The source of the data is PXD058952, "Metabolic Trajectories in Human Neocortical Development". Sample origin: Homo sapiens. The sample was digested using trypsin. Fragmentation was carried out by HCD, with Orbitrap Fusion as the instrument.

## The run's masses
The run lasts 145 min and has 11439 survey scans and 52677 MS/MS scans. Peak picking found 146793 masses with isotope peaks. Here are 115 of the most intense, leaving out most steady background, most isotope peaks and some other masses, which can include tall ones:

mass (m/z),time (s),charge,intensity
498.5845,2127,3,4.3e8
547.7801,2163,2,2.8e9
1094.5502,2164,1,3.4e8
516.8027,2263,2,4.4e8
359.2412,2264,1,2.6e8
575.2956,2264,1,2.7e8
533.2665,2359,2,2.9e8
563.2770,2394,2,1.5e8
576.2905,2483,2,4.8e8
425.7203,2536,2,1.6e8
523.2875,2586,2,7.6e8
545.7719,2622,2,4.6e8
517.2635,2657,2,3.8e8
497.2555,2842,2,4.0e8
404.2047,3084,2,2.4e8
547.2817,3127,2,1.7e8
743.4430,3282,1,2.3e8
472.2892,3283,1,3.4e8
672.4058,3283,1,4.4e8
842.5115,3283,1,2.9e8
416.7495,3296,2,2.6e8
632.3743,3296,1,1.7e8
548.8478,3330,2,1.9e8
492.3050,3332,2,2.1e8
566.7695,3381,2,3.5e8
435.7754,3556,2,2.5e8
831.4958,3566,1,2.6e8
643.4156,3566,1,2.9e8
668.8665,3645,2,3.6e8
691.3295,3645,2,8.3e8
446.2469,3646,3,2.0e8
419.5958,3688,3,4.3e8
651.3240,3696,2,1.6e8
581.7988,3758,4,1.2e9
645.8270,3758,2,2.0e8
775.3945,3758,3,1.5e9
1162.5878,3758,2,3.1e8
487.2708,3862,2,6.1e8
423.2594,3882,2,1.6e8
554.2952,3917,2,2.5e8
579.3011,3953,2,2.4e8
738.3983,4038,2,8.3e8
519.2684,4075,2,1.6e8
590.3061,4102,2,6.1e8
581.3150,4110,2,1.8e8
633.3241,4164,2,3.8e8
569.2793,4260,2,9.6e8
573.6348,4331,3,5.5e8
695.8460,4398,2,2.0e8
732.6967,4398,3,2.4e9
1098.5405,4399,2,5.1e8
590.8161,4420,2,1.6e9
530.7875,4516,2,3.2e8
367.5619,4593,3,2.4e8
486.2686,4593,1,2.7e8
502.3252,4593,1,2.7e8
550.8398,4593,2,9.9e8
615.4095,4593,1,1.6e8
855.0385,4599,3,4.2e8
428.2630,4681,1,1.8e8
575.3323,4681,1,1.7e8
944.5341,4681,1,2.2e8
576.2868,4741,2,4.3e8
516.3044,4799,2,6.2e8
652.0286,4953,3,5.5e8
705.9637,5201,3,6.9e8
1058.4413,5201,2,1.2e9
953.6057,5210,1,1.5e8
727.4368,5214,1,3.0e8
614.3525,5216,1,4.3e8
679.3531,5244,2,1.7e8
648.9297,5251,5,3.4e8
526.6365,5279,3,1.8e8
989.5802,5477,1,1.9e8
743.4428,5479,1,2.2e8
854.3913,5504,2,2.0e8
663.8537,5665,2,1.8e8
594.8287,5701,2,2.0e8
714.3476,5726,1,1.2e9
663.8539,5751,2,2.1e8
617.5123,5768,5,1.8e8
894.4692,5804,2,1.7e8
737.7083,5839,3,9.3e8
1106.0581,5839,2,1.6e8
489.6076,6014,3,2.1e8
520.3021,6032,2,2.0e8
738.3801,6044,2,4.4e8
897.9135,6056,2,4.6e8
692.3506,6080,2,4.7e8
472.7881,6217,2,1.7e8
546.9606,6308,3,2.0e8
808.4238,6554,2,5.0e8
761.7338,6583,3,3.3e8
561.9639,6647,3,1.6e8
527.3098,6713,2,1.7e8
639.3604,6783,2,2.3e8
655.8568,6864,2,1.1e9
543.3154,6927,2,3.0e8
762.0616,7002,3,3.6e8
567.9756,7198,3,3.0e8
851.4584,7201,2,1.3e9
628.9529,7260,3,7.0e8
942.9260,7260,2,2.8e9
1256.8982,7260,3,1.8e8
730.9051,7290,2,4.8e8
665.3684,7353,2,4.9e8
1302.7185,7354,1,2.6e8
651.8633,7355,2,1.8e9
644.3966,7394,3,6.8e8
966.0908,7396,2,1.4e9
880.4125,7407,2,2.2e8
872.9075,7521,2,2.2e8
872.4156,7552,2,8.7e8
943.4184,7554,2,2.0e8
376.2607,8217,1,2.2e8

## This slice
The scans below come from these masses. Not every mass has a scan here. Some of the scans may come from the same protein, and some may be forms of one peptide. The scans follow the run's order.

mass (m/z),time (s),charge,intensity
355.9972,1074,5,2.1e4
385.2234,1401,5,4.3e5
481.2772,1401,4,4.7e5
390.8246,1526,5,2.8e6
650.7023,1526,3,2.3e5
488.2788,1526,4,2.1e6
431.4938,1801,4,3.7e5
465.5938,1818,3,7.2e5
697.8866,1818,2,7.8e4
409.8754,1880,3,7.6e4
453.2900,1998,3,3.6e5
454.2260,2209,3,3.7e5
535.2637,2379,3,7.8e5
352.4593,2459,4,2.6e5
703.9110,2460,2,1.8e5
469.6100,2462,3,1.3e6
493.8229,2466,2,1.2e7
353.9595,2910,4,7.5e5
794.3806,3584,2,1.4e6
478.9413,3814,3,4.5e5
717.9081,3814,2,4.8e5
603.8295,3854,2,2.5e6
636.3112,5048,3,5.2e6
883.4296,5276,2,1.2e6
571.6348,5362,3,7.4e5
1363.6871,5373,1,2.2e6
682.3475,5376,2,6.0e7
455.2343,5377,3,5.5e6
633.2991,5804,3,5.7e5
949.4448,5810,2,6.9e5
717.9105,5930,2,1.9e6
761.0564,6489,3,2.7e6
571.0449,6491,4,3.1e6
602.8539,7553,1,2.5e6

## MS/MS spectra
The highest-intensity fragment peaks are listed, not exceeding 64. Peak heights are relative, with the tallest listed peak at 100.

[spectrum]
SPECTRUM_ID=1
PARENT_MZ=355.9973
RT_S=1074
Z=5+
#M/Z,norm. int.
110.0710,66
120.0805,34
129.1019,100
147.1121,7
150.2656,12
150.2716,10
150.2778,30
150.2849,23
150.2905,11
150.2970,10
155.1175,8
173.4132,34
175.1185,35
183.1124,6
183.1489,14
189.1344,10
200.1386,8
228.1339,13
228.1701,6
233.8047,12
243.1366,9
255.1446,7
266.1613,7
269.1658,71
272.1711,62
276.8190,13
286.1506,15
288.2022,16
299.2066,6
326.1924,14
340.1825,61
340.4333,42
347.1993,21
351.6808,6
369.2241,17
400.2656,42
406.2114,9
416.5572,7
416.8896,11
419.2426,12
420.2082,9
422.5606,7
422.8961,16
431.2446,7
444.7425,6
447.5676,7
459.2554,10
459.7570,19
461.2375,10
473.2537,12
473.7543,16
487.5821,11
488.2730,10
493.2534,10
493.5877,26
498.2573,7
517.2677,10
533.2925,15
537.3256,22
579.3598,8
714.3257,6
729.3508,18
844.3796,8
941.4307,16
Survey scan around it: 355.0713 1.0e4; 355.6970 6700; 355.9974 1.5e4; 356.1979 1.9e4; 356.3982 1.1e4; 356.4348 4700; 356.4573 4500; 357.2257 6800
Candidates:
#1 VKAPDNRETLDHKPR, high, 99%
Protein: Dolichyl-diphosphooligosaccharide--protein glycosyltransferase subunit STT3B (STT3B, Q8TCJ2)
Marked peaks:
  175.1185 y1 +R
  272.1711 y2 +P
  400.2656 y3 +K
  537.3256 y4 +H
  269.1658 y4 2+
  422.5606 y10 3+
  493.2534 y12 3+ +PD
  228.1701 b2 +VK
  299.2066 b3 +A
  255.1446 y2-NH3
  444.7425 precursor 4+
  110.0710 imm(H)

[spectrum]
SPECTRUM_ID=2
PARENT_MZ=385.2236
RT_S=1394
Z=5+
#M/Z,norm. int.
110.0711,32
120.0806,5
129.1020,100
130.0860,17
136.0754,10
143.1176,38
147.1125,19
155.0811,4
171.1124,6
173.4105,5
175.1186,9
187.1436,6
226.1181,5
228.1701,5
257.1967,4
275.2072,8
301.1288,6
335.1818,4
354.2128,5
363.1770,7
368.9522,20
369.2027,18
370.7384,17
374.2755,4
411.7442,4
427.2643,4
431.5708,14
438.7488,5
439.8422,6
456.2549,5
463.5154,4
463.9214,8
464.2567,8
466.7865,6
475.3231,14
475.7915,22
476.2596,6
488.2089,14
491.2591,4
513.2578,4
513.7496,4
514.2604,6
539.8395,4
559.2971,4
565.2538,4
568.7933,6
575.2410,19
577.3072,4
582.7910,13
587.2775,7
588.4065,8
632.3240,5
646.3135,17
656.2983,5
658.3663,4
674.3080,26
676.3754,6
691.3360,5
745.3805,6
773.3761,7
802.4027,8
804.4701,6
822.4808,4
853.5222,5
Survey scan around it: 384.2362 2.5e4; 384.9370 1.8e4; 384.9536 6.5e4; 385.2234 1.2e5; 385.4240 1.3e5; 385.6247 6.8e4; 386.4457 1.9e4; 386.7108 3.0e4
Candidates:
#1 AVSREDSVKPGAHLTVKK, high, 99%
Protein: Heterogeneous nuclear ribonucleoprotein A3 (HNRNPA3, P51991)
Marked peaks:
  147.1125 y1 +K
  275.2072 y2 +K
  374.2755 y3 +V
  475.3231 y4 +T
  588.4065 y5 +L
  853.5222 y8 +GAH
  427.2643 y8 2+
  475.7915 y9 2+ +P
  539.8395 y10 2+ +K
  171.1124 b2 +AV
  129.1020 y1-H2O
  130.0860 y1-NH3
  257.1967 y2-H2O
  466.7865 y9-H2O 2+
  143.1176 a2
  226.1181 internal-PGA
  354.2128 internal-KPGA
  363.1770 internal-PGAH
  476.2596 internal-PGAHL
  488.2089 internal-SRED
  577.3072 internal-PGAHLT
  110.0711 imm(H)

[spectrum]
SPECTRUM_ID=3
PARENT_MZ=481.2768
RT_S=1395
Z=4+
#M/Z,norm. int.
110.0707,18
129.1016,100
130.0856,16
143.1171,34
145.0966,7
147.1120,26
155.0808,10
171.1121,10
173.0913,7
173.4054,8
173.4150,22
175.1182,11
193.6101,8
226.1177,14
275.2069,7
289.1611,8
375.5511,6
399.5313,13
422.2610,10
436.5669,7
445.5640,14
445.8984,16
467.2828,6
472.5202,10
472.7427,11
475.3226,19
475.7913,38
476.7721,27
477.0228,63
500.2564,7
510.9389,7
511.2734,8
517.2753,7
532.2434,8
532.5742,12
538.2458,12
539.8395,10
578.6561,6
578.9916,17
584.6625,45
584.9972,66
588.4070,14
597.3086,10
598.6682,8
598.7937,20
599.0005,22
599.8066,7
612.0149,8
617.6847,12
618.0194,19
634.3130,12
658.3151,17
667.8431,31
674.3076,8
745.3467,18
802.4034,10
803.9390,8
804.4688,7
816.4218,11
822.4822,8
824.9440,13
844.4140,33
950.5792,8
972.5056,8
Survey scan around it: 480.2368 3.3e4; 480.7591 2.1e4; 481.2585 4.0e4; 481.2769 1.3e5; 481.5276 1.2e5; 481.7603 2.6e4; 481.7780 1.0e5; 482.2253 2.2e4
Same neutral mass as scan 2, at another charge and at about the same time. Recurring here: that scan's b2, y1, y2, y4, y5, y9 2+ and y10 2+.
Candidates:
#1 AVSREDSVKPGAHLTVKK, high, 99%
Protein: Heterogeneous nuclear ribonucleoprotein A3 (HNRNPA3, P51991)
Marked peaks:
  147.1120 y1 +K
  275.2069 y2 +K
  475.3226 y4 +TV
  588.4070 y5 +L
  950.5792 y9
  475.7913 y9 2+
  539.8395 y10 2+ +K
  422.2610 y12 3+ +SV
  584.6625 y16 3+
  617.6847 y17 3+ +V
  171.1121 b2 +AV
  658.3151 b6
  745.3467 b7 +S
  844.4140 b8 +V
  972.5056 b9 +K
  667.8431 b13 2+
  445.5640 b13 3+
  129.1016 y1-H2O
  130.0856 y1-NH3
  467.2828 y9-NH3 2+
  143.1171 a2
  816.4218 a8
  476.7721 precursor-H2O 4+
  477.0228 precursor-NH3 4+
  155.0808 internal-PG
  226.1177 internal-PGA
  110.0707 imm(H)
  445.8984 b13 3+ 13C
  584.9972 y16 3+ 13C
  618.0194 y17 3+ 13C

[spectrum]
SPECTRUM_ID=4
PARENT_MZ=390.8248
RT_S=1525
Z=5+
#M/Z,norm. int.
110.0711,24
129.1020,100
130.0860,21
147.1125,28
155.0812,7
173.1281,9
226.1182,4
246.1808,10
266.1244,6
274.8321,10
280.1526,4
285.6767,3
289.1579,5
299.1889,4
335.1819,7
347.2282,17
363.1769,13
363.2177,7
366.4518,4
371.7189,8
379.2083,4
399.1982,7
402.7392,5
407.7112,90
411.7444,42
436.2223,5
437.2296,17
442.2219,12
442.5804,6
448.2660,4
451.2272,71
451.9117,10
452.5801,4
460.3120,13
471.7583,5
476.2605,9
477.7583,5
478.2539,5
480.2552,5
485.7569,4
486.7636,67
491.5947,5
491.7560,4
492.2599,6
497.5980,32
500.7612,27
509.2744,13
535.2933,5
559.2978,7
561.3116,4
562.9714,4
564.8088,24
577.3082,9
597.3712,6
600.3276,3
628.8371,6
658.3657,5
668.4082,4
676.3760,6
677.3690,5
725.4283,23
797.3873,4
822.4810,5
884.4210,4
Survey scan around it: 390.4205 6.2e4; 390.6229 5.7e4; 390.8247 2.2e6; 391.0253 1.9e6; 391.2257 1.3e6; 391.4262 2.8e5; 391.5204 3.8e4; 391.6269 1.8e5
Candidates:
#1 RAVSREDSVKPGAHLTVK, high, 99%
Protein: Heterogeneous nuclear ribonucleoprotein A3 (HNRNPA3, P51991)
Marked peaks:
  147.1125 y1 +K
  246.1808 y2 +V
  347.2282 y3 +T
  460.3120 y4 +L
  597.3712 y5 +H
  299.1889 y5 2+
  668.4082 y6 +A
  725.4283 y7 +G
  363.2177 y7 2+
  822.4810 y8 +P
  411.7444 y8 2+
  274.8321 y8 3+
  285.6767 b5 2+
  407.7112 b7 2+ +ED
  451.2272 b8 2+ +S
  500.7612 b9 2+ +V
  564.8088 b10 2+ +K
  677.3690 b13 2+ +PGA
  451.9117 b13 3+
  497.5980 b14 3+ +H
  535.2933 b15 3+ +L
  129.1020 y1-H2O
  130.0860 y1-NH3
  402.7392 y8-H2O 2+
  797.3873 b7-NH3
  399.1982 b7-NH3 2+
  884.4210 b8-NH3
  442.2219 b8-H2O 2+
  491.7560 b9-H2O 2+
  155.0812 internal-PG
  226.1182 internal-PGA
  266.1244 internal-GAH
  363.1769 internal-PGAH
  379.2083 internal-GAHL
  476.2605 internal-PGAHL
  577.3082 internal-PGAHLT
  110.0711 imm(H)

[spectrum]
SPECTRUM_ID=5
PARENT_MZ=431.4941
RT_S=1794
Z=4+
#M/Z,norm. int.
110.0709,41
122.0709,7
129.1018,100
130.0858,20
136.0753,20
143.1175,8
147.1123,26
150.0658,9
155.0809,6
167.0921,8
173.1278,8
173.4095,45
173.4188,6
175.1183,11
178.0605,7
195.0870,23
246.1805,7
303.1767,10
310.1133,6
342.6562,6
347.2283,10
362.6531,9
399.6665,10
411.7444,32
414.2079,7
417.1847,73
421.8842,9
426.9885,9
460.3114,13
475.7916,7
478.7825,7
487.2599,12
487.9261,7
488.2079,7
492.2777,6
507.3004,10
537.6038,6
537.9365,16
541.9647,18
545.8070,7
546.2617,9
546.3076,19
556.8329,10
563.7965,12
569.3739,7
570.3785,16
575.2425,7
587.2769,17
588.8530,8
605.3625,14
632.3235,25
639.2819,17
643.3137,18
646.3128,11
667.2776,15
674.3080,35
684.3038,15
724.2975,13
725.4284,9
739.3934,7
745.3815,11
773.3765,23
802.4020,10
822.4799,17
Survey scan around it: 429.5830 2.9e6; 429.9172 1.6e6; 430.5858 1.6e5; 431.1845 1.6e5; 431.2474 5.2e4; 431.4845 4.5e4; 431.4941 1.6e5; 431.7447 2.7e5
Compared with scan 4, the neutral mass is about 227.14 Da lighter. Shared peaks include scan 4's y1, y2, y3, y4, y7, y8 and y8 2+. Moved by the same mass, divided by the ion's charge: scan 4's b13 2+ to 563.7965 (b11 2+ here), b14 3+ to 421.8842 (b12 3+ here).
Candidates:
#1 VSREDSVKPGAHLTVK, high, 99%
Protein: Heterogeneous nuclear ribonucleoprotein A3 (HNRNPA3, P51991)
Marked peaks:
  147.1123 y1 +K
  246.1805 y2 +V
  347.2283 y3 +T
  460.3114 y4 +L
  725.4284 y7 +GAH
  822.4799 y8 +P
  411.7444 y8 2+
  475.7916 y9 2+ +K
  541.9647 y15 3+
  587.2769 b5
  674.3080 b6 +S
  773.3765 b7 +V
  563.7965 b11 2+
  632.3235 b12 2+ +H
  421.8842 b12 3+
  739.3934 b14 2+ +LT
  129.1018 y1-H2O
  130.0858 y1-NH3
  646.3128 a6
  745.3815 a7
  426.9885 precursor-H2O 4+
  488.2079 internal-SRED
  110.0709 imm(H)

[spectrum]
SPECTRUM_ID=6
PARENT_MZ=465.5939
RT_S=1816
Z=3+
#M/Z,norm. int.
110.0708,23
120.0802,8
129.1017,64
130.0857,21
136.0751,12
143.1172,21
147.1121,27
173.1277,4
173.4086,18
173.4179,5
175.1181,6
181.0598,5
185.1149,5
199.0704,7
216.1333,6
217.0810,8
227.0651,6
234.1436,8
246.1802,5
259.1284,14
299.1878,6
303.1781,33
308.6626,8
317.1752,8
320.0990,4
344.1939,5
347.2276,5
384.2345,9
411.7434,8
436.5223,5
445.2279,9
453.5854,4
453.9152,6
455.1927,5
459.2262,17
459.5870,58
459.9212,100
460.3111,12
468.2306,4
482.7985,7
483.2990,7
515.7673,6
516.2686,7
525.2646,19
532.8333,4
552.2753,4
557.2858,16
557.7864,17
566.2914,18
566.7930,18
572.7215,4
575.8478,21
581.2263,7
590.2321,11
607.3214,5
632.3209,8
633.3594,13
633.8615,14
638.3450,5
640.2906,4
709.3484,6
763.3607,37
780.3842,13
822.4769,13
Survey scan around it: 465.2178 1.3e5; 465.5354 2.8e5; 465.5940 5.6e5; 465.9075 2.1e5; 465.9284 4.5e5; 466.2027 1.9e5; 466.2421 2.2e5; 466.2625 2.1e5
Relative to scan 5, the neutral mass is about 328.19 Da lighter. The peaks in common include scan 5's y1, y2, y3, y4, y8 and y8 2+. Shifted by that mass, divided by the ion's charge: scan 5's b12 2+ to 468.2306 (b9 2+ here).
Candidates:
#1 EDSVK(me)PGAHLTVK, fairly high, 90%
Protein: Heterogeneous nuclear ribonucleoprotein A3 (HNRNPA3, P51991)
Marked peaks:
  147.1121 y1 +K
  246.1802 y2 +V
  347.2276 y3 +T
  460.3111 y4 +L
  299.1878 y5 2+ +H
  822.4769 y8 +PGA
  411.7434 y8 2+
  482.7985 y9 2+ +K(me)
  575.8478 y11 2+ +SV
  384.2345 y11 3+
  633.3594 y12 2+ +D
  468.2306 b9 2+
  129.1017 y1-H2O
  130.0857 y1-NH3
  227.0651 b2-H2O
  709.3484 b7-H2O
  780.3842 b8-H2O
  459.2262 b9-H2O 2+
  515.7673 b10-H2O 2+
  566.2914 b11-H2O 2+
  217.0810 a2
  459.5870 precursor-H2O 3+
  110.0708 imm(H)
  483.2990 y9 2+ 13C
  516.2686 b10-H2O 2+ 13C
  566.7930 b11-H2O 2+ 13C
  633.8615 y12 2+ 13C

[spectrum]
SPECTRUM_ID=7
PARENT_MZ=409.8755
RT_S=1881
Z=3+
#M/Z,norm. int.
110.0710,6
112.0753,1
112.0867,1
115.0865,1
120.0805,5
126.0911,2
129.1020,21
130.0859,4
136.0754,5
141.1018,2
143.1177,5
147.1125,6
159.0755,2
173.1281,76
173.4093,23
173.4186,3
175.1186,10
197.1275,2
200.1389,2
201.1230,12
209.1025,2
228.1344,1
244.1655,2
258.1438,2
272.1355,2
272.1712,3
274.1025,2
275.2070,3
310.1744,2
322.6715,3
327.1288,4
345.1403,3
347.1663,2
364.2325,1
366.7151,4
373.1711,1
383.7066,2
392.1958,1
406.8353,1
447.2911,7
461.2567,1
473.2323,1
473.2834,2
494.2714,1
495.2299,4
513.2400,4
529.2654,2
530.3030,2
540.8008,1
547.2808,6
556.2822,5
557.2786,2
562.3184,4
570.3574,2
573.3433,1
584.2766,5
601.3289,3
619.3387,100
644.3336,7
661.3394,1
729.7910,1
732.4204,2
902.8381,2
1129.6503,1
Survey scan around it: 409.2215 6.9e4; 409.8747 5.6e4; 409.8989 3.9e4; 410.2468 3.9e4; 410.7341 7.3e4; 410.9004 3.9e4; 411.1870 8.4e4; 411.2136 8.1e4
Candidates:
#1 RDPGSAPSLGDR, fairly high, 90%
Protein: DNA polymerase delta catalytic subunit (POLD1, P28340)
Marked peaks:
  175.1186 y1 +R
  347.1663 y3 +GD
  547.2808 y5 +SL
  644.3336 y6 +P
  322.6715 y6 2+
  272.1355 b2 +RD
  513.2400 b5 +PGS
  584.2766 b6 +A
  495.2299 b5-H2O
  556.2822 a6
  112.0867 imm(R-NH3)

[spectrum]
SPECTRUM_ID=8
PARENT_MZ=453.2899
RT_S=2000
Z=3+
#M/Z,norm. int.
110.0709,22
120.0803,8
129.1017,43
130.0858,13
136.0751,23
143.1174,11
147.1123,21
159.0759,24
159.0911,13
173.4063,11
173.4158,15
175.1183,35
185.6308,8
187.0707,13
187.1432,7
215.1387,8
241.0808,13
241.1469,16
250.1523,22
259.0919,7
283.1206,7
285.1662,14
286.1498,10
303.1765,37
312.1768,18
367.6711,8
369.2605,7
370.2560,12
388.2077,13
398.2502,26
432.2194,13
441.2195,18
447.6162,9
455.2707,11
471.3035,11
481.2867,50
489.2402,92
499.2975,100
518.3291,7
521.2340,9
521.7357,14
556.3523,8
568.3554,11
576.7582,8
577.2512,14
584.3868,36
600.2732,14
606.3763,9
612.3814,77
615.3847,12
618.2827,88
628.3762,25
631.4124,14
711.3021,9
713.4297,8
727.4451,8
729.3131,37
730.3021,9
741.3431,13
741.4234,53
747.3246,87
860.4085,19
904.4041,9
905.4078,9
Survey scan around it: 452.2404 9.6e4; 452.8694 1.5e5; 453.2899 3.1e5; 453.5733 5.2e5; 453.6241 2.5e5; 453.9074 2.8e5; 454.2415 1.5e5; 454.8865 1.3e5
Candidates:
#1 RLVTTGVLK(me)QTK, low, 40%
#2 anything else, low, 60%
Protein: Histone H1.0 (H1-0, P07305), if the peptide is right
Marked peaks:
  147.1123 y1 +K
  518.3291 y4 +K(me)QT
  631.4124 y5 +L
  369.2605 b3 +RLV
  628.3762 b6 +TTG
  727.4451 b7 +V
  606.3763 b11 2+
  129.1017 y1-H2O
  130.0858 y1-NH3
  447.6162 precursor-NH3 3+

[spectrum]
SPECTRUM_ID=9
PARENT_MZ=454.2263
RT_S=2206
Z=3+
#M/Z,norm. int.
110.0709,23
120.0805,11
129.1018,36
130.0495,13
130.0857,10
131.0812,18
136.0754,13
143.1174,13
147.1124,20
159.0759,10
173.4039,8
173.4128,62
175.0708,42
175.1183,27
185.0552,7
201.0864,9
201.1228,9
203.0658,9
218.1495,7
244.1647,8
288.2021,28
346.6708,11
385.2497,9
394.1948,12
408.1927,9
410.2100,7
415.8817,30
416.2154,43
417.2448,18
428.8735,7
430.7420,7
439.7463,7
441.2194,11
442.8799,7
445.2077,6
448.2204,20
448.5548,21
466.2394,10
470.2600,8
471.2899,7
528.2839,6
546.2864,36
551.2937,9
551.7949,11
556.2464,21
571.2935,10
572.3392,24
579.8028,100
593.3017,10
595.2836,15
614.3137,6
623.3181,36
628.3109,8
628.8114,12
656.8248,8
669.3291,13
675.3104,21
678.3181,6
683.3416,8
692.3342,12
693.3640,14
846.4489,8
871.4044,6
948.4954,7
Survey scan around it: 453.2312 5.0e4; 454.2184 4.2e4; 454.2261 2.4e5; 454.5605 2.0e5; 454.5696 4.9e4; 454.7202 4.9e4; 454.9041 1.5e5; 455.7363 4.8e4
Candidates:
#1 DSGYRVHEELR, high, 99%
Protein: Neutral alpha-glucosidase AB (GANAB, Q14697)
Marked peaks:
  175.1183 y1 +R
  288.2021 y2 +L
  417.2448 y3 +E
  546.2864 y4 +E
  683.3416 y5 +H
  551.2937 y8 2+ +YRV
  579.8028 y9 2+ +G
  623.3181 y10 2+ +S
  415.8817 y10 3+
  203.0658 b2 +DS
  678.3181 b6
  408.1927 b7 2+ +H
  571.2935 y9-NH3 2+
  614.3137 y10-H2O 2+
  185.0552 b2-H2O
  175.0708 a2
  448.2204 precursor-H2O 3+
  110.0709 imm(H)
  136.0754 imm(Y)
  416.2154 y10 3+ 13C
  448.5548 precursor-H2O 3+ 13C
  551.7949 y8 2+ 13C

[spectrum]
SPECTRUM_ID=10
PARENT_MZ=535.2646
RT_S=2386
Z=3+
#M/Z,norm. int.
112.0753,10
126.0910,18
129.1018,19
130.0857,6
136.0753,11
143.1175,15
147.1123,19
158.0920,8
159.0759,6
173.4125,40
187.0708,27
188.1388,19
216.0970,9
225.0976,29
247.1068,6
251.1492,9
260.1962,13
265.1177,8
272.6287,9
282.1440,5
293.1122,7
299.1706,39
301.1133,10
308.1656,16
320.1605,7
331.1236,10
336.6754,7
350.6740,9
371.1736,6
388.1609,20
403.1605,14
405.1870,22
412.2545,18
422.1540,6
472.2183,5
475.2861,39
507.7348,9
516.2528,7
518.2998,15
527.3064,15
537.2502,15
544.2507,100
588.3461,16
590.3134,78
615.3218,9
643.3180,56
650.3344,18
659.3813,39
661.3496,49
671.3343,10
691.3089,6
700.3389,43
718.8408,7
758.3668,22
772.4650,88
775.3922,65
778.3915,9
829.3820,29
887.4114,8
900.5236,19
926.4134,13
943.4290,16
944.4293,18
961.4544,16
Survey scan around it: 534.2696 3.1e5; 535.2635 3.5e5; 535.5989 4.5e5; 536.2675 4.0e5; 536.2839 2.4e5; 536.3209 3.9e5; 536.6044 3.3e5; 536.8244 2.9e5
Candidates:
#1 SHYK(fo)VGENADSQIK, fairly high, 90%
Protein: Histone H1.0 (H1-0, P07305)
Marked peaks:
  147.1123 y1 +K
  260.1962 y2 +I
  475.2861 y4 +SQ
  590.3134 y5 +D
  661.3496 y6 +A
  775.3922 y7 +N
  961.4544 y9 +GE
  225.0976 b2 +SH
  388.1609 b3 +Y
  544.2507 b4 +K(fo)
  272.6287 b4 2+
  643.3180 b5 +V
  700.3389 b6 +G
  350.6740 b6 2+
  829.3820 b7 +E
  943.4290 b8 +N
  472.2183 b8 2+
  507.7348 b9 2+ +A
  129.1018 y1-H2O
  130.0857 y1-NH3
  758.3668 y7-NH3
  887.4114 y8-NH3
  944.4293 y9-NH3
  516.2528 a4
  615.3218 a5
  159.0759 internal-GE-CO
  187.0708 internal-GE
  216.0970 internal-SQ
  301.1133 internal-GEN
  320.1605 internal-YK(fo)
  331.1236 internal-DSQ
  136.0753 imm(Y)

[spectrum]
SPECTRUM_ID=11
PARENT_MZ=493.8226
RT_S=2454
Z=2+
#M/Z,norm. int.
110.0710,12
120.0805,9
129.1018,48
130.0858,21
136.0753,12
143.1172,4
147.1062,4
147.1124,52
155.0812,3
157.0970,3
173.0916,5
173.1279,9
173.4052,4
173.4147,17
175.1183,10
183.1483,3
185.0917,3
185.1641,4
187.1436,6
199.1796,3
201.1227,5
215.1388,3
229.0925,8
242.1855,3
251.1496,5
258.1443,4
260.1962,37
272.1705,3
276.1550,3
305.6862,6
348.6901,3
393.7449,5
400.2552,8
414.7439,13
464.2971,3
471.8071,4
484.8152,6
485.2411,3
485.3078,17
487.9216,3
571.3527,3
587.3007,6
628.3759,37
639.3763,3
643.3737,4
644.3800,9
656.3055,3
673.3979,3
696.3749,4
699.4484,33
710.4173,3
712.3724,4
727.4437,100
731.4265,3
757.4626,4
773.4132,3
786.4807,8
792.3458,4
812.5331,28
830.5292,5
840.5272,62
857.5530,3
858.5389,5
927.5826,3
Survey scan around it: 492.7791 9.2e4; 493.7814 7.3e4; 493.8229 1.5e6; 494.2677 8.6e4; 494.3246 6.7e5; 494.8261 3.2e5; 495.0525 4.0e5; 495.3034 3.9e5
Candidates:
#1 RLVTTGVLK, high, 98%
Protein: Histone H1.0 (H1-0, P07305)
Marked peaks:
  147.1124 y1 +K
  260.1962 y2 +L
  830.5292 y8
  571.3527 b5
  628.3759 b6 +G
  727.4437 b7 +V
  840.5272 b8 +L
  129.1018 y1-H2O
  130.0858 y1-NH3
  242.1855 y2-H2O
  305.6862 b6-H2O 2+
  710.4173 b7-NH3
  699.4484 a7
  812.5331 a8
  484.8152 precursor-H2O 2+
  485.3078 precursor-NH3 2+
  157.0970 internal-GV
  173.1279 internal-VT-CO
  201.1227 internal-VT
  258.1443 internal-TGV

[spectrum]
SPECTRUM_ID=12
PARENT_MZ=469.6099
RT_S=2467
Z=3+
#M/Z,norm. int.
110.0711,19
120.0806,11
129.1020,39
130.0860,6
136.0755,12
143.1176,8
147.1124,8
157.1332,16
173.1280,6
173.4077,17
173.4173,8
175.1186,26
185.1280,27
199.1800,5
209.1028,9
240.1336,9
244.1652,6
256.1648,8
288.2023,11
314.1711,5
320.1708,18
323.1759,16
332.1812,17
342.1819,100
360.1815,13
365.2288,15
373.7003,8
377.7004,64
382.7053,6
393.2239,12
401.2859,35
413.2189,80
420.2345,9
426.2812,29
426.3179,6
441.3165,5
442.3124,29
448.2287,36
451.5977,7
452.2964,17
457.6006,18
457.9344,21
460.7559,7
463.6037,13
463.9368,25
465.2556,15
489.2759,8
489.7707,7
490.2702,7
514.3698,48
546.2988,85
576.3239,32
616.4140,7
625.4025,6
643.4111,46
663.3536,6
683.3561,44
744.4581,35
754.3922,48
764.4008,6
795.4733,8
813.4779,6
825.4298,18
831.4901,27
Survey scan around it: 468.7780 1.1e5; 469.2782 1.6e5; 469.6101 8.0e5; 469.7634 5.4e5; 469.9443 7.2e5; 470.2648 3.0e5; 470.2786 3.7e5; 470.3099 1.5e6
Candidates:
#1 RYQKSTELLIR, high, 99%
Protein: Histone H3.1 (H3C1, P68431) (or a close relative)
Marked peaks:
  175.1186 y1 +R
  288.2023 y2 +I
  401.2859 y3 +L
  514.3698 y4 +L
  643.4111 y5 +E
  744.4581 y6 +T
  831.4901 y7 +S
  320.1708 b2 +RY
  448.2287 b3 +Q
  576.3239 b4 +K
  663.3536 b5 +S
  332.1812 b5 2+
  764.4008 b6 +T
  382.7053 b6 2+
  625.4025 y5-H2O
  813.4779 y7-H2O
  323.1759 b5-H2O 2+
  373.7003 b6-H2O 2+
  420.2345 a3
  463.6037 precursor-H2O 3+
  463.9368 precursor-NH3 3+
  136.0755 imm(Y)

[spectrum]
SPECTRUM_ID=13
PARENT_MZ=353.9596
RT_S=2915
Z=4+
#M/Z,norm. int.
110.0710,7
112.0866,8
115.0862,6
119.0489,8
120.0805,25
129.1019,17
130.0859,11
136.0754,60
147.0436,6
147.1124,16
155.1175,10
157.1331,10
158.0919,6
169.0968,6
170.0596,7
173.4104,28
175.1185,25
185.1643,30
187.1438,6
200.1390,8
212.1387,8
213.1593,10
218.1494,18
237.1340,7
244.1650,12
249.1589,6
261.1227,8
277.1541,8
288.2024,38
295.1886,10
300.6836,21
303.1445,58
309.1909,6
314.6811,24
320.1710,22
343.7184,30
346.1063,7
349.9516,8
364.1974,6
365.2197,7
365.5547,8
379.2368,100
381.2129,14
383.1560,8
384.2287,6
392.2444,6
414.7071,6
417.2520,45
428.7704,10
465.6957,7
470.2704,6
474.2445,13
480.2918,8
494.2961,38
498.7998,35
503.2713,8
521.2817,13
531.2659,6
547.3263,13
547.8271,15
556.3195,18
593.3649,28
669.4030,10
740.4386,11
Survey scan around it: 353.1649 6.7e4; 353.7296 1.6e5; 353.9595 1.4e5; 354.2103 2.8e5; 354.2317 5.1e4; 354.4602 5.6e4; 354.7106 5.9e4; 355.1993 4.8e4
Candidates:
#1 YRPGT(-h2o)VALREIR, fairly high, 90%
Protein: Histone H3.1 (H3C1, P68431) (or a close relative)
Marked peaks:
  175.1185 y1 +R
  288.2024 y2 +I
  343.7184 y5 2+ +LRE
  379.2368 y6 2+ +A
  428.7704 y7 2+ +V
  547.3263 y10 2+ +PGT(-h2o)
  365.2197 y10 3+
  320.1710 b2 +YR
  474.2445 b4 +PG
  364.1974 b7 2+ +T(-h2o)VA
  158.0919 y1-NH3
  556.3195 y4-NH3
  669.4030 y5-NH3
  740.4386 y6-NH3
  303.1445 b2-NH3
  470.2704 internal-ALRE
  112.0866 imm(R-NH3)
  136.0754 imm(Y)
  365.5547 y10 3+ 13C
  547.8271 y10 2+ 13C

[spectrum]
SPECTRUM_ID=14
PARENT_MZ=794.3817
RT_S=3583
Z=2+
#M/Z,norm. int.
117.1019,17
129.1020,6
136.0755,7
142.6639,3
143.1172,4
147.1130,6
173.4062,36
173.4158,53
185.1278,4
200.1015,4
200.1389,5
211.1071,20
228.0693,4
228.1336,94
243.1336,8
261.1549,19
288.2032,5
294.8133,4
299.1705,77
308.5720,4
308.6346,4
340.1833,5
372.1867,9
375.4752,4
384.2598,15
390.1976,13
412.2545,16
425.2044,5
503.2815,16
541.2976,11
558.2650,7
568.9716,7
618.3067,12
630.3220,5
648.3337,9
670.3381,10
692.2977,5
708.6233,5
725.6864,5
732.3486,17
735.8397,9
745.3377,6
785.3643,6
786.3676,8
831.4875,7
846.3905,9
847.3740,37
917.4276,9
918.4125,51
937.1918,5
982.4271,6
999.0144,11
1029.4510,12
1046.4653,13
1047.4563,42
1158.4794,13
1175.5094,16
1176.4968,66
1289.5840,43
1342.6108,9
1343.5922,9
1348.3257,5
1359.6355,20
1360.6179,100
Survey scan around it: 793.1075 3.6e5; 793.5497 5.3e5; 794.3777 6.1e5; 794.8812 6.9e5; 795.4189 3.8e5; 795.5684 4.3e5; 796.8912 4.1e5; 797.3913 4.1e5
Candidates: none found

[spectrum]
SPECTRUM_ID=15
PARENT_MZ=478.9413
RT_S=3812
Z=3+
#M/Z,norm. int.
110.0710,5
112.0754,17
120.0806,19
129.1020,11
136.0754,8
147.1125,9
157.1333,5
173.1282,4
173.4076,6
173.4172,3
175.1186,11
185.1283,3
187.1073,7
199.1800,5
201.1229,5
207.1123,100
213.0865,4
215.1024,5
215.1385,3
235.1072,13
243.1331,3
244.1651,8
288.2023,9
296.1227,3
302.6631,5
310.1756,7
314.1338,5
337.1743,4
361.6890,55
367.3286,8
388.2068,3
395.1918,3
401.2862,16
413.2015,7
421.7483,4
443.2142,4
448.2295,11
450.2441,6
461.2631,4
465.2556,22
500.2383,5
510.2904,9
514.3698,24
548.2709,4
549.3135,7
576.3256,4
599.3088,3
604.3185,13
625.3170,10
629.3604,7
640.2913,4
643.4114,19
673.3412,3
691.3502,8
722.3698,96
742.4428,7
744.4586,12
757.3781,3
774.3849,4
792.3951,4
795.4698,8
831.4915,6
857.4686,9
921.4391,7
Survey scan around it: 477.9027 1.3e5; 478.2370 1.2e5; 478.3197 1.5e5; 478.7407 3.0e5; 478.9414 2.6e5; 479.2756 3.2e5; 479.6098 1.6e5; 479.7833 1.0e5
Relative to scan 12, the neutral mass is about 27.99 Da heavier. The peaks in common include scan 12's b3, y1, y2, y3, y4, y5, y6 and y7. Shifted by that mass: that scan's b4 to 604.3185, b5 to 691.3502, b6 to 792.3951.
Candidates:
#1 RYQK(fo)STELLIR, fairly high, 90%
Protein: Histone H3.1 (H3C1, P68431) (or a close relative)
Marked peaks:
  175.1186 y1 +R
  288.2023 y2 +I
  401.2862 y3 +L
  514.3698 y4 +L
  643.4114 y5 +E
  744.4586 y6 +T
  831.4915 y7 +S
  448.2295 b3 +RYQ
  604.3185 b4 +K(fo)
  302.6631 b4 2+
  691.3502 b5 +S
  792.3951 b6 +T
  921.4391 b7 +E
  549.3135 y9-H2O 2+
  673.3412 b5-H2O
  337.1743 b5-H2O 2+
  774.3849 b6-H2O
  576.3256 a4
  136.0754 imm(Y)

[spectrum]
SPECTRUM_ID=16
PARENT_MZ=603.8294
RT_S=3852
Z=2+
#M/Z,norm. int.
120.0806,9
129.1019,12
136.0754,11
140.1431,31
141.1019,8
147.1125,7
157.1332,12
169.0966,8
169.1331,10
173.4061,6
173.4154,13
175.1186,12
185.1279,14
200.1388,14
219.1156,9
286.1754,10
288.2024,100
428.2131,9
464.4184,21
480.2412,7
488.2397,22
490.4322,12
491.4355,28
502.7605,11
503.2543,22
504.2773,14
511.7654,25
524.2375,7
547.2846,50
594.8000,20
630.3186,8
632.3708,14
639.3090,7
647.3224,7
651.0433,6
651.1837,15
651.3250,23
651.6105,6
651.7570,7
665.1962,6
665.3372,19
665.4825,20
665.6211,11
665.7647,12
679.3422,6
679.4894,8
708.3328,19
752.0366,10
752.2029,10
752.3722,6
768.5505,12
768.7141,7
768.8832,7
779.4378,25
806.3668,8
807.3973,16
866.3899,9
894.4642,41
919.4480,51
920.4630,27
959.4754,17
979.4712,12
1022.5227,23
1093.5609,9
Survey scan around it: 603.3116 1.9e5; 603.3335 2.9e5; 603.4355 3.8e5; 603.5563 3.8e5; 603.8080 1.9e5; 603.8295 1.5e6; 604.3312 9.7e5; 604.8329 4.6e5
Candidates:
#1 IAQDFKTDLR, high, 99%
Protein: Histone H3.1 (H3C1, P68431) (or a close relative)
Marked peaks:
  175.1186 y1 +R
  288.2024 y2 +L
  504.2773 y4 +TD
  632.3708 y5 +K
  779.4378 y6 +F
  894.4642 y7 +D
  1022.5227 y8 +Q
  511.7654 y8 2+
  1093.5609 y9 +A
  547.2846 y9 2+
  185.1279 b2 +IA
  428.2131 b4 +QD
  919.4480 b8
  502.7605 y8-H2O 2+
  503.2543 y8-NH3 2+
  157.1332 a2
  120.0806 imm(F)

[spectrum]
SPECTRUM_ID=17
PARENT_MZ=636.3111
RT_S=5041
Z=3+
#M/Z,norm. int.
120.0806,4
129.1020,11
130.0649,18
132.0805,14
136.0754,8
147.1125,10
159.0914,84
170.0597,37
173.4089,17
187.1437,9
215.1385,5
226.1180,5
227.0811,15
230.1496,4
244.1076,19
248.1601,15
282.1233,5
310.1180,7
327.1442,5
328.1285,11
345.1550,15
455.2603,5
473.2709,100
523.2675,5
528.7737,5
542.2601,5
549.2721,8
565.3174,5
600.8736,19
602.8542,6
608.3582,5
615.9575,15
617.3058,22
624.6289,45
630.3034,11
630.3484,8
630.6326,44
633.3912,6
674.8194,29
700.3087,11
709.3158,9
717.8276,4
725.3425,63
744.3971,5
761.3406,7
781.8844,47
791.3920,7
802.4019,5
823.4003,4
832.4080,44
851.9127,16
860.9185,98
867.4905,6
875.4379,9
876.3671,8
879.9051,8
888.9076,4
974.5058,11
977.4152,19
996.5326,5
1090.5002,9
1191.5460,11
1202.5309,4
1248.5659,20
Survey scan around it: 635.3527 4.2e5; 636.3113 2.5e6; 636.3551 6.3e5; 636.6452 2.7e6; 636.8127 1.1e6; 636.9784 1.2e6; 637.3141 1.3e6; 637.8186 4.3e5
Candidates:
#1 WGTLTDC(cam)VVMRDPQTK, high, 99%
Protein: Heterogeneous nuclear ribonucleoprotein A3 (HNRNPA3, P51991)
Marked peaks:
  147.1125 y1 +K
  248.1601 y2 +T
  473.2709 y4 +PQ
  744.3971 y6 +RD
  875.4379 y7 +M
  974.5058 y8 +V
  617.3058 y10 2+ +C(cam)V
  674.8194 y11 2+ +D
  725.3425 y12 2+ +T
  781.8844 y13 2+ +L
  832.4080 y14 2+ +T
  860.9185 y15 2+ +G
  244.1076 b2 +WG
  345.1550 b3 +T
  717.8276 b12 2+
  129.1020 y1-H2O
  230.1496 y2-H2O
  455.2603 y4-H2O
  528.7737 y9-NH3 2+
  823.4003 y14-H2O 2+
  851.9127 y15-H2O 2+
  327.1442 b3-H2O
  709.3158 b12-NH3 2+
  630.3034 precursor-H2O 3+
  630.6326 precursor-NH3 3+
  187.1437 internal-TL-CO
  215.1385 internal-TL
  226.1180 internal-PQ
  159.0914 imm(W)

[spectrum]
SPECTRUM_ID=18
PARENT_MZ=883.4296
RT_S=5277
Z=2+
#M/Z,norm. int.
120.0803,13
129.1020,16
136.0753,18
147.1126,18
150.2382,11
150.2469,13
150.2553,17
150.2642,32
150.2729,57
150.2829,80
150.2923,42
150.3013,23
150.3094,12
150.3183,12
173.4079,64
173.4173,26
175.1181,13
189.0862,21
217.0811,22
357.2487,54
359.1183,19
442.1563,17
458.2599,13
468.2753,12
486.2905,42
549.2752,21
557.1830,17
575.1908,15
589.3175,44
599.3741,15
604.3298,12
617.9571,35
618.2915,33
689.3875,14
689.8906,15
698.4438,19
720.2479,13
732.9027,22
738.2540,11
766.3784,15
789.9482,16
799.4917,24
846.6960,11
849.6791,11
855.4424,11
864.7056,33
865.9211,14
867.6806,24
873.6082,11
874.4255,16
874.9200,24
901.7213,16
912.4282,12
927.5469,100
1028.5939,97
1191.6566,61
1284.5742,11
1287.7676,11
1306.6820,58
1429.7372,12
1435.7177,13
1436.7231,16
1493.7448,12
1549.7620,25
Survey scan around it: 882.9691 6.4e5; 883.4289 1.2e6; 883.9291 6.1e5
Candidates:
#1 SEGGEDYTGATVIEPLK, high, 99%
Protein: DNA polymerase delta catalytic subunit (POLD1, P28340)
Marked peaks:
  147.1126 y1 +K
  357.2487 y3 +PL
  486.2905 y4 +E
  599.3741 y5 +I
  698.4438 y6 +V
  799.4917 y7 +T
  927.5469 y9 +GA
  1028.5939 y10 +T
  1191.6566 y11 +Y
  1306.6820 y12 +D
  1435.7177 y13 +E
  1549.7620 y15 +GG
  217.0811 b2 +SE
  575.1908 b6
  738.2540 b7 +Y
  129.1020 y1-H2O
  468.2753 y4-H2O
  766.3784 y15-H2O 2+
  442.1563 b5-H2O
  557.1830 b6-H2O
  720.2479 b7-H2O
  189.0862 a2
  874.4255 precursor-H2O 2+
  359.1183 internal-GGED
  136.0753 imm(Y)
  874.9200 precursor-H2O 2+ 13C
  1436.7231 y13 13C

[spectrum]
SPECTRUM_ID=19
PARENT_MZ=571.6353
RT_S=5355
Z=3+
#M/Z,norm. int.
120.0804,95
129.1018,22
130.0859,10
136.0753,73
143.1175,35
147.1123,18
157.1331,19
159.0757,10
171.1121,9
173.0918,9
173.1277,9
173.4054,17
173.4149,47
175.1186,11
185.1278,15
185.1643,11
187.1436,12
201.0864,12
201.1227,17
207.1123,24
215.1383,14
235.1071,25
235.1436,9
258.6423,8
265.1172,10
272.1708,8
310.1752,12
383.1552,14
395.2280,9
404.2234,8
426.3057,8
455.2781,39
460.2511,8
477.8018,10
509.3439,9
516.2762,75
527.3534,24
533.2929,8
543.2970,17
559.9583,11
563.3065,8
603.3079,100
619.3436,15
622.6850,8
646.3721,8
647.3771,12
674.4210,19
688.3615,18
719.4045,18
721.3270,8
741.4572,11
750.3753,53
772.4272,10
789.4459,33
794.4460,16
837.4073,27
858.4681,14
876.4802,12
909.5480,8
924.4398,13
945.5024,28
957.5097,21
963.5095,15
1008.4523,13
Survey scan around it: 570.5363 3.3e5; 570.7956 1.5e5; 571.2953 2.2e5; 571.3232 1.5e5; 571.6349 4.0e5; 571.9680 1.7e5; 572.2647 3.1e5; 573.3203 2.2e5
Candidates:
#1 GLK(me)LTFDSSFSPNTGK, fairly high, 85%
#2 anything else, very low, 15%
Protein: Non-selective voltage-gated ion channel VDAC1 (VDAC1, P21796)
Marked peaks:
  147.1123 y1 +K
  516.2762 y5
  258.6423 y5 2+
  603.3079 y6 +S
  750.3753 y7 +F
  837.4073 y8 +S
  924.4398 y9 +S
  171.1121 b2 +GL
  426.3057 b4 +K(me)L
  527.3534 b5 +T
  674.4210 b6 +F
  789.4459 b7 +D
  395.2280 b7 2+
  876.4802 b8 +S
  963.5095 b9 +S
  129.1018 y1-H2O
  130.0859 y1-NH3
  509.3439 b5-H2O
  772.4272 b7-NH3
  858.4681 b8-H2O
  945.5024 b9-H2O
  143.1175 a2
  159.0757 internal-TG
  187.1436 internal-LT-CO
  207.1123 internal-SF-CO
  215.1383 internal-LT
  235.1071 internal-SF
  120.0804 imm(F)

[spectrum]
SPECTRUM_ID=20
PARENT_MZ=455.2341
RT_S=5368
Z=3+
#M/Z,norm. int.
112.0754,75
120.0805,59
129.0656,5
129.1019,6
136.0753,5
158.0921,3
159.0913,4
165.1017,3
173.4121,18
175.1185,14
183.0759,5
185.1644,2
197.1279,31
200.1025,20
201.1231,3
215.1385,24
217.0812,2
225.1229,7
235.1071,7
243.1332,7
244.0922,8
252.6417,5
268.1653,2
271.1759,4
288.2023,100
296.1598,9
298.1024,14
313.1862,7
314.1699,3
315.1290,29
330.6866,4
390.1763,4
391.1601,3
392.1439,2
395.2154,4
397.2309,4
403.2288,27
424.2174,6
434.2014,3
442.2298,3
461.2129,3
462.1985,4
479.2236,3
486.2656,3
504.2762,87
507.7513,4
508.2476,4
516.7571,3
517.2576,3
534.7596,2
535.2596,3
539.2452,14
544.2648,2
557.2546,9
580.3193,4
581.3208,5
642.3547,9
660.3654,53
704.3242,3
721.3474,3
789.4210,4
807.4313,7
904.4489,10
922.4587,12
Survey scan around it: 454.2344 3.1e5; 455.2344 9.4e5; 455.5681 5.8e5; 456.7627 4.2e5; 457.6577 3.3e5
Against scan 16, this peptide measures about 157.04 Da heavier. Shared peaks include scan 16's y1, y2 and y4.
Candidates:
#1 EIAQDFK(fo)TDLR, fairly high, 90%
Protein: Histone H3.1 (H3C1, P68431) (or a close relative)
Marked peaks:
  175.1185 y1 +R
  288.2023 y2 +L
  403.2288 y3 +D
  504.2762 y4 +T
  252.6417 y4 2+
  660.3654 y5 +K(fo)
  330.6866 y5 2+
  807.4313 y6 +F
  922.4587 y7 +D
  243.1332 b2 +EI
  314.1699 b3 +A
  442.2298 b4 +Q
  557.2546 b5 +D
  704.3242 b6 +F
  158.0921 y1-NH3
  271.1759 y2-NH3
  486.2656 y4-H2O
  642.3547 y5-H2O
  789.4210 y6-H2O
  395.2154 y6-H2O 2+
  904.4489 y7-H2O
  516.7571 y8-H2O 2+
  225.1229 b2-H2O
  296.1598 b3-H2O
  424.2174 b4-H2O
  539.2452 b5-H2O
  215.1385 a2
  200.1025 internal-AQ
  217.0812 internal-TD
  244.0922 internal-QD
  313.1862 internal-IAQ
  315.1290 internal-AQD
  391.1601 internal-QDF
  462.1985 internal-AQDF
  120.0805 imm(F)
  517.2576 y8-H2O 2+ 13C

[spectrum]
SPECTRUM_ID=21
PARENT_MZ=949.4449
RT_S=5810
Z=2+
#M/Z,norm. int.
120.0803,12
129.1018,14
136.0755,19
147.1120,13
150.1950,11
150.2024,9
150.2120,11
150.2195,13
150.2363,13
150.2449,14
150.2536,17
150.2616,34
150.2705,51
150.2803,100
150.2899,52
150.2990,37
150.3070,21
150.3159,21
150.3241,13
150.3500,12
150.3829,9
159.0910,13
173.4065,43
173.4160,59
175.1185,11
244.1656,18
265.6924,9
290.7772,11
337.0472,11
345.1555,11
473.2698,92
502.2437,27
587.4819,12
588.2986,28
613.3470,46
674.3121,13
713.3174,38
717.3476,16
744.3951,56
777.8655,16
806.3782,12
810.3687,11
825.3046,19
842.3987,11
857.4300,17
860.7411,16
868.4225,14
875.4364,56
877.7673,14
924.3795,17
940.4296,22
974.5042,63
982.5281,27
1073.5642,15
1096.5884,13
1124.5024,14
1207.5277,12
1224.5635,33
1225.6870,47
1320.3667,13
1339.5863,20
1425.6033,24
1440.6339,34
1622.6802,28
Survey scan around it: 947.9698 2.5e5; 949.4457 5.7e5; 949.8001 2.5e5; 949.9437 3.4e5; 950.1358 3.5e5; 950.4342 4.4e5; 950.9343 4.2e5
Compared with scan 17, the neutral mass is about 9.04 Da lighter. Recurring here: scan 17's b3, y1, y4, y6, y7 and y8. Moved by the same mass, divided by the ion's charge: scan 17's b12 2+ to 713.3174.
Candidates:
#1 WGTLTDC(triox)VVMRDPQTK, fairly high, 90%
Protein: Heterogeneous nuclear ribonucleoprotein A3 (HNRNPA3, P51991)
Marked peaks:
  147.1120 y1 +K
  473.2698 y4 +PQT
  588.2986 y5 +D
  744.3951 y6 +R
  875.4364 y7 +M
  974.5042 y8 +V
  1073.5642 y9 +V
  1224.5635 y10 +C(triox)
  1339.5863 y11 +D
  1440.6339 y12 +T
  345.1555 b3 +WGT
  674.3121 b6 +LTD
  825.3046 b7 +C(triox)
  924.3795 b8 +V
  1425.6033 b12
  713.3174 b12 2+
  129.1018 y1-H2O
  857.4300 y7-H2O
  1207.5277 y10-NH3
  940.4296 precursor-H2O 2+
  502.2437 internal-VMRD
  159.0910 imm(W)

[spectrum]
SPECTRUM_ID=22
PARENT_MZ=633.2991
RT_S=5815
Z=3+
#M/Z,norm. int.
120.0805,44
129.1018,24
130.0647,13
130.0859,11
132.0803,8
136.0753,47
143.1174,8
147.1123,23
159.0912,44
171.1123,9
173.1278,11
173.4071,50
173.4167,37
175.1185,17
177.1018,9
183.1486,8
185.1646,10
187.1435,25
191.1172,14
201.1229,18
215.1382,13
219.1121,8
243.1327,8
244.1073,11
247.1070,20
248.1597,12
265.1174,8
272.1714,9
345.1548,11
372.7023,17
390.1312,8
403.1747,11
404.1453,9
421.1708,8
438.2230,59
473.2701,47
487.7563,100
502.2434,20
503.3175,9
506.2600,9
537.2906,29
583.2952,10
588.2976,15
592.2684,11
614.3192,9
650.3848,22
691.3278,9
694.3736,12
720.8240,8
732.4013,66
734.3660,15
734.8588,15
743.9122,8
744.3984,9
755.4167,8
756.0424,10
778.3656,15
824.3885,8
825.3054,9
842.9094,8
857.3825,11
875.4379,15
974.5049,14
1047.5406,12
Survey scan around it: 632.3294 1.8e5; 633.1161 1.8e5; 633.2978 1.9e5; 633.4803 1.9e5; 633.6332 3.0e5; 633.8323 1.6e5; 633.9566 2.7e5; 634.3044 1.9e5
The same neutral mass as scan 21, in a different charge state and at about the same time. Recurring here: scan 21's b3, b7, y1, y4, y5, y6, y7 and y8.
Candidates:
#1 WGTLTDC(triox)VVMRDPQTK, fairly high, 85%
#2 anything else, very low, 15%
Protein: Heterogeneous nuclear ribonucleoprotein A3 (HNRNPA3, P51991)
Marked peaks:
  147.1123 y1 +K
  248.1597 y2 +T
  473.2701 y4 +PQ
  588.2976 y5 +D
  744.3984 y6 +R
  372.7023 y6 2+
  875.4379 y7 +M
  438.2230 y7 2+
  974.5049 y8 +V
  487.7563 y8 2+
  537.2906 y9 2+ +V
  720.8240 y12 2+ +TDC(triox)
  244.1073 b2 +WG
  345.1548 b3 +T
  825.3054 b7
  129.1018 y1-H2O
  130.0859 y1-NH3
  403.1747 internal-MRD
  502.2434 internal-VMRD
  159.0912 imm(W)

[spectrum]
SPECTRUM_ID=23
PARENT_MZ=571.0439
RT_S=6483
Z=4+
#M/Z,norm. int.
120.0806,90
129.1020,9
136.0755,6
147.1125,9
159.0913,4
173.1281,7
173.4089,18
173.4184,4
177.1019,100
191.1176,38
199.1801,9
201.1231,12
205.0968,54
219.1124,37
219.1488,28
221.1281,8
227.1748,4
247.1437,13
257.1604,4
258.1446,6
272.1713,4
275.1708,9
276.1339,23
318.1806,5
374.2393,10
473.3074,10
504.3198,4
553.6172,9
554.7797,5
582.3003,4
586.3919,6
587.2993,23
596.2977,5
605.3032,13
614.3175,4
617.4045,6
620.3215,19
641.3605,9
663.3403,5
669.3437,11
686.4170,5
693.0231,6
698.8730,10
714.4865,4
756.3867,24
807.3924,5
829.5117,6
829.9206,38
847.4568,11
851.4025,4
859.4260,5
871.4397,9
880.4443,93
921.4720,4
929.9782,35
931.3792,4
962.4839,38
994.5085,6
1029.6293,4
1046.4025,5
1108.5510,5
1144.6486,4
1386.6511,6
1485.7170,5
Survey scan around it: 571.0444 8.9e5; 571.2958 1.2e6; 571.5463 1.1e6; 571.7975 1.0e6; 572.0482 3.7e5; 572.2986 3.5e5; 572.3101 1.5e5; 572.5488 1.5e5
Candidates:
#1 GFAFVTFDDHDTVDKIVVQK, high, 99%
Protein: Heterogeneous nuclear ribonucleoprotein A3 (HNRNPA3, P51991)
Marked peaks:
  147.1125 y1 +K
  275.1708 y2 +Q
  374.2393 y3 +V
  473.3074 y4 +V
  586.3919 y5 +I
  714.4865 y6 +K
  829.5117 y7 +D
  1029.6293 y9 +TV
  1144.6486 y10 +D
  641.3605 y11 2+ +H
  698.8730 y12 2+ +D
  756.3867 y13 2+ +D
  829.9206 y14 2+ +F
  553.6172 y14 3+
  880.4443 y15 2+ +T
  587.2993 y15 3+
  929.9782 y16 2+ +V
  620.3215 y16 3+
  669.3437 y17 3+ +F
  693.0231 y18 3+ +A
  205.0968 b2 +GF
  276.1339 b3 +A
  129.1020 y1-H2O
  257.1604 y2-H2O
  258.1446 y2-NH3
  871.4397 y15-H2O 2+
  921.4720 y16-NH3 2+
  994.5085 y17-H2O 2+
  605.3032 b6-H2O
  177.1019 a2
  173.1281 internal-VT-CO
  191.1176 internal-FA-CO
  201.1231 internal-VT
  219.1124 internal-FA
  219.1488 internal-FV-CO
  247.1437 internal-FV
  318.1806 internal-AFV
  120.0806 imm(F)

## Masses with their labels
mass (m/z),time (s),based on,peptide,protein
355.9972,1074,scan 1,VKAPDNRETLDHKPR,STT3B
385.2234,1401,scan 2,AVSREDSVKPGAHLTVKK,HNRNPA3
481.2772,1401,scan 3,AVSREDSVKPGAHLTVKK,HNRNPA3
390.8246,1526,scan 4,RAVSREDSVKPGAHLTVK,HNRNPA3
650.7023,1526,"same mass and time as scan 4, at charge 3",RAVSREDSVKPGAHLTVK,HNRNPA3
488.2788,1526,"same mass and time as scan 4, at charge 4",RAVSREDSVKPGAHLTVK,HNRNPA3
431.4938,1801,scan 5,VSREDSVKPGAHLTVK,HNRNPA3
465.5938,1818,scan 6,EDSVK(me)PGAHLTVK,HNRNPA3
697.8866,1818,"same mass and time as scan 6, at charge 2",EDSVK(me)PGAHLTVK,HNRNPA3
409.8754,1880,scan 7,RDPGSAPSLGDR,POLD1
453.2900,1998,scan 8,RLVTTGVLK(me)QTK (only a guess),"H1-0, if the peptide is right"
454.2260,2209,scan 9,DSGYRVHEELR,GANAB
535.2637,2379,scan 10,SHYK(fo)VGENADSQIK,H1-0
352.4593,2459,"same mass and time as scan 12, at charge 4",RYQKSTELLIR,H3C1 (or a close relative)
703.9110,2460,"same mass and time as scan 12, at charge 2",RYQKSTELLIR,H3C1 (or a close relative)
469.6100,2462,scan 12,RYQKSTELLIR,H3C1 (or a close relative)
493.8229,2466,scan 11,RLVTTGVLK,H1-0
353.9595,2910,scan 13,YRPGT(-h2o)VALREIR,H3C1 (or a close relative)
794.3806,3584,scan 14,no label,-
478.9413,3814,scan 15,RYQK(fo)STELLIR,H3C1 (or a close relative)
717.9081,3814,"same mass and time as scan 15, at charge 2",RYQK(fo)STELLIR,H3C1 (or a close relative)
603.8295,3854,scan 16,IAQDFKTDLR,H3C1 (or a close relative)
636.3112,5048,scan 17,WGTLTDC(cam)VVMRDPQTK,HNRNPA3
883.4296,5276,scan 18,SEGGEDYTGATVIEPLK,POLD1
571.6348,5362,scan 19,GLK(me)LTFDSSFSPNTGK,VDAC1
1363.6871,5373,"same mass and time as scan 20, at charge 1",EIAQDFK(fo)TDLR,H3C1 (or a close relative)
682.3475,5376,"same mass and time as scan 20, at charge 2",EIAQDFK(fo)TDLR,H3C1 (or a close relative)
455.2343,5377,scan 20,EIAQDFK(fo)TDLR,H3C1 (or a close relative)
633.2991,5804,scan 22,WGTLTDC(triox)VVMRDPQTK,HNRNPA3
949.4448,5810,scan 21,WGTLTDC(triox)VVMRDPQTK,HNRNPA3
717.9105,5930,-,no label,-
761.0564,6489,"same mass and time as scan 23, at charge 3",GFAFVTFDDHDTVDKIVVQK,HNRNPA3
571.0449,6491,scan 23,GFAFVTFDDHDTVDKIVVQK,HNRNPA3
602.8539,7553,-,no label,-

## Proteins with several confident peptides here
- Scans 2, 3, 4, 5, 6, 17, 21, 22 and 23: 6 peptides of Heterogeneous nuclear ribonucleoprotein A3 (HNRNPA3, P51991). These scans cover residues 58-73, 109-127 and 168-187 of its 378 residues.
- Scans 7 and 18: 2 peptides of DNA polymerase delta catalytic subunit (POLD1, P28340). These scans cover residues 575-591 and 910-921 of its 1107 residues.
- Scans 10 and 11: 2 peptides of Histone H1.0 (H1-0, P07305). These scans cover residues 56-69 and 74-82 of its 194 residues. Scan 8 may belong here too.
- Scans 12, 13, 15, 16 and 20: 4 peptides of Histone H3.1 (H3C1, P68431). These scans cover residues 42-64 and 74-84 of its 136 residues. Each could also come from a close relative.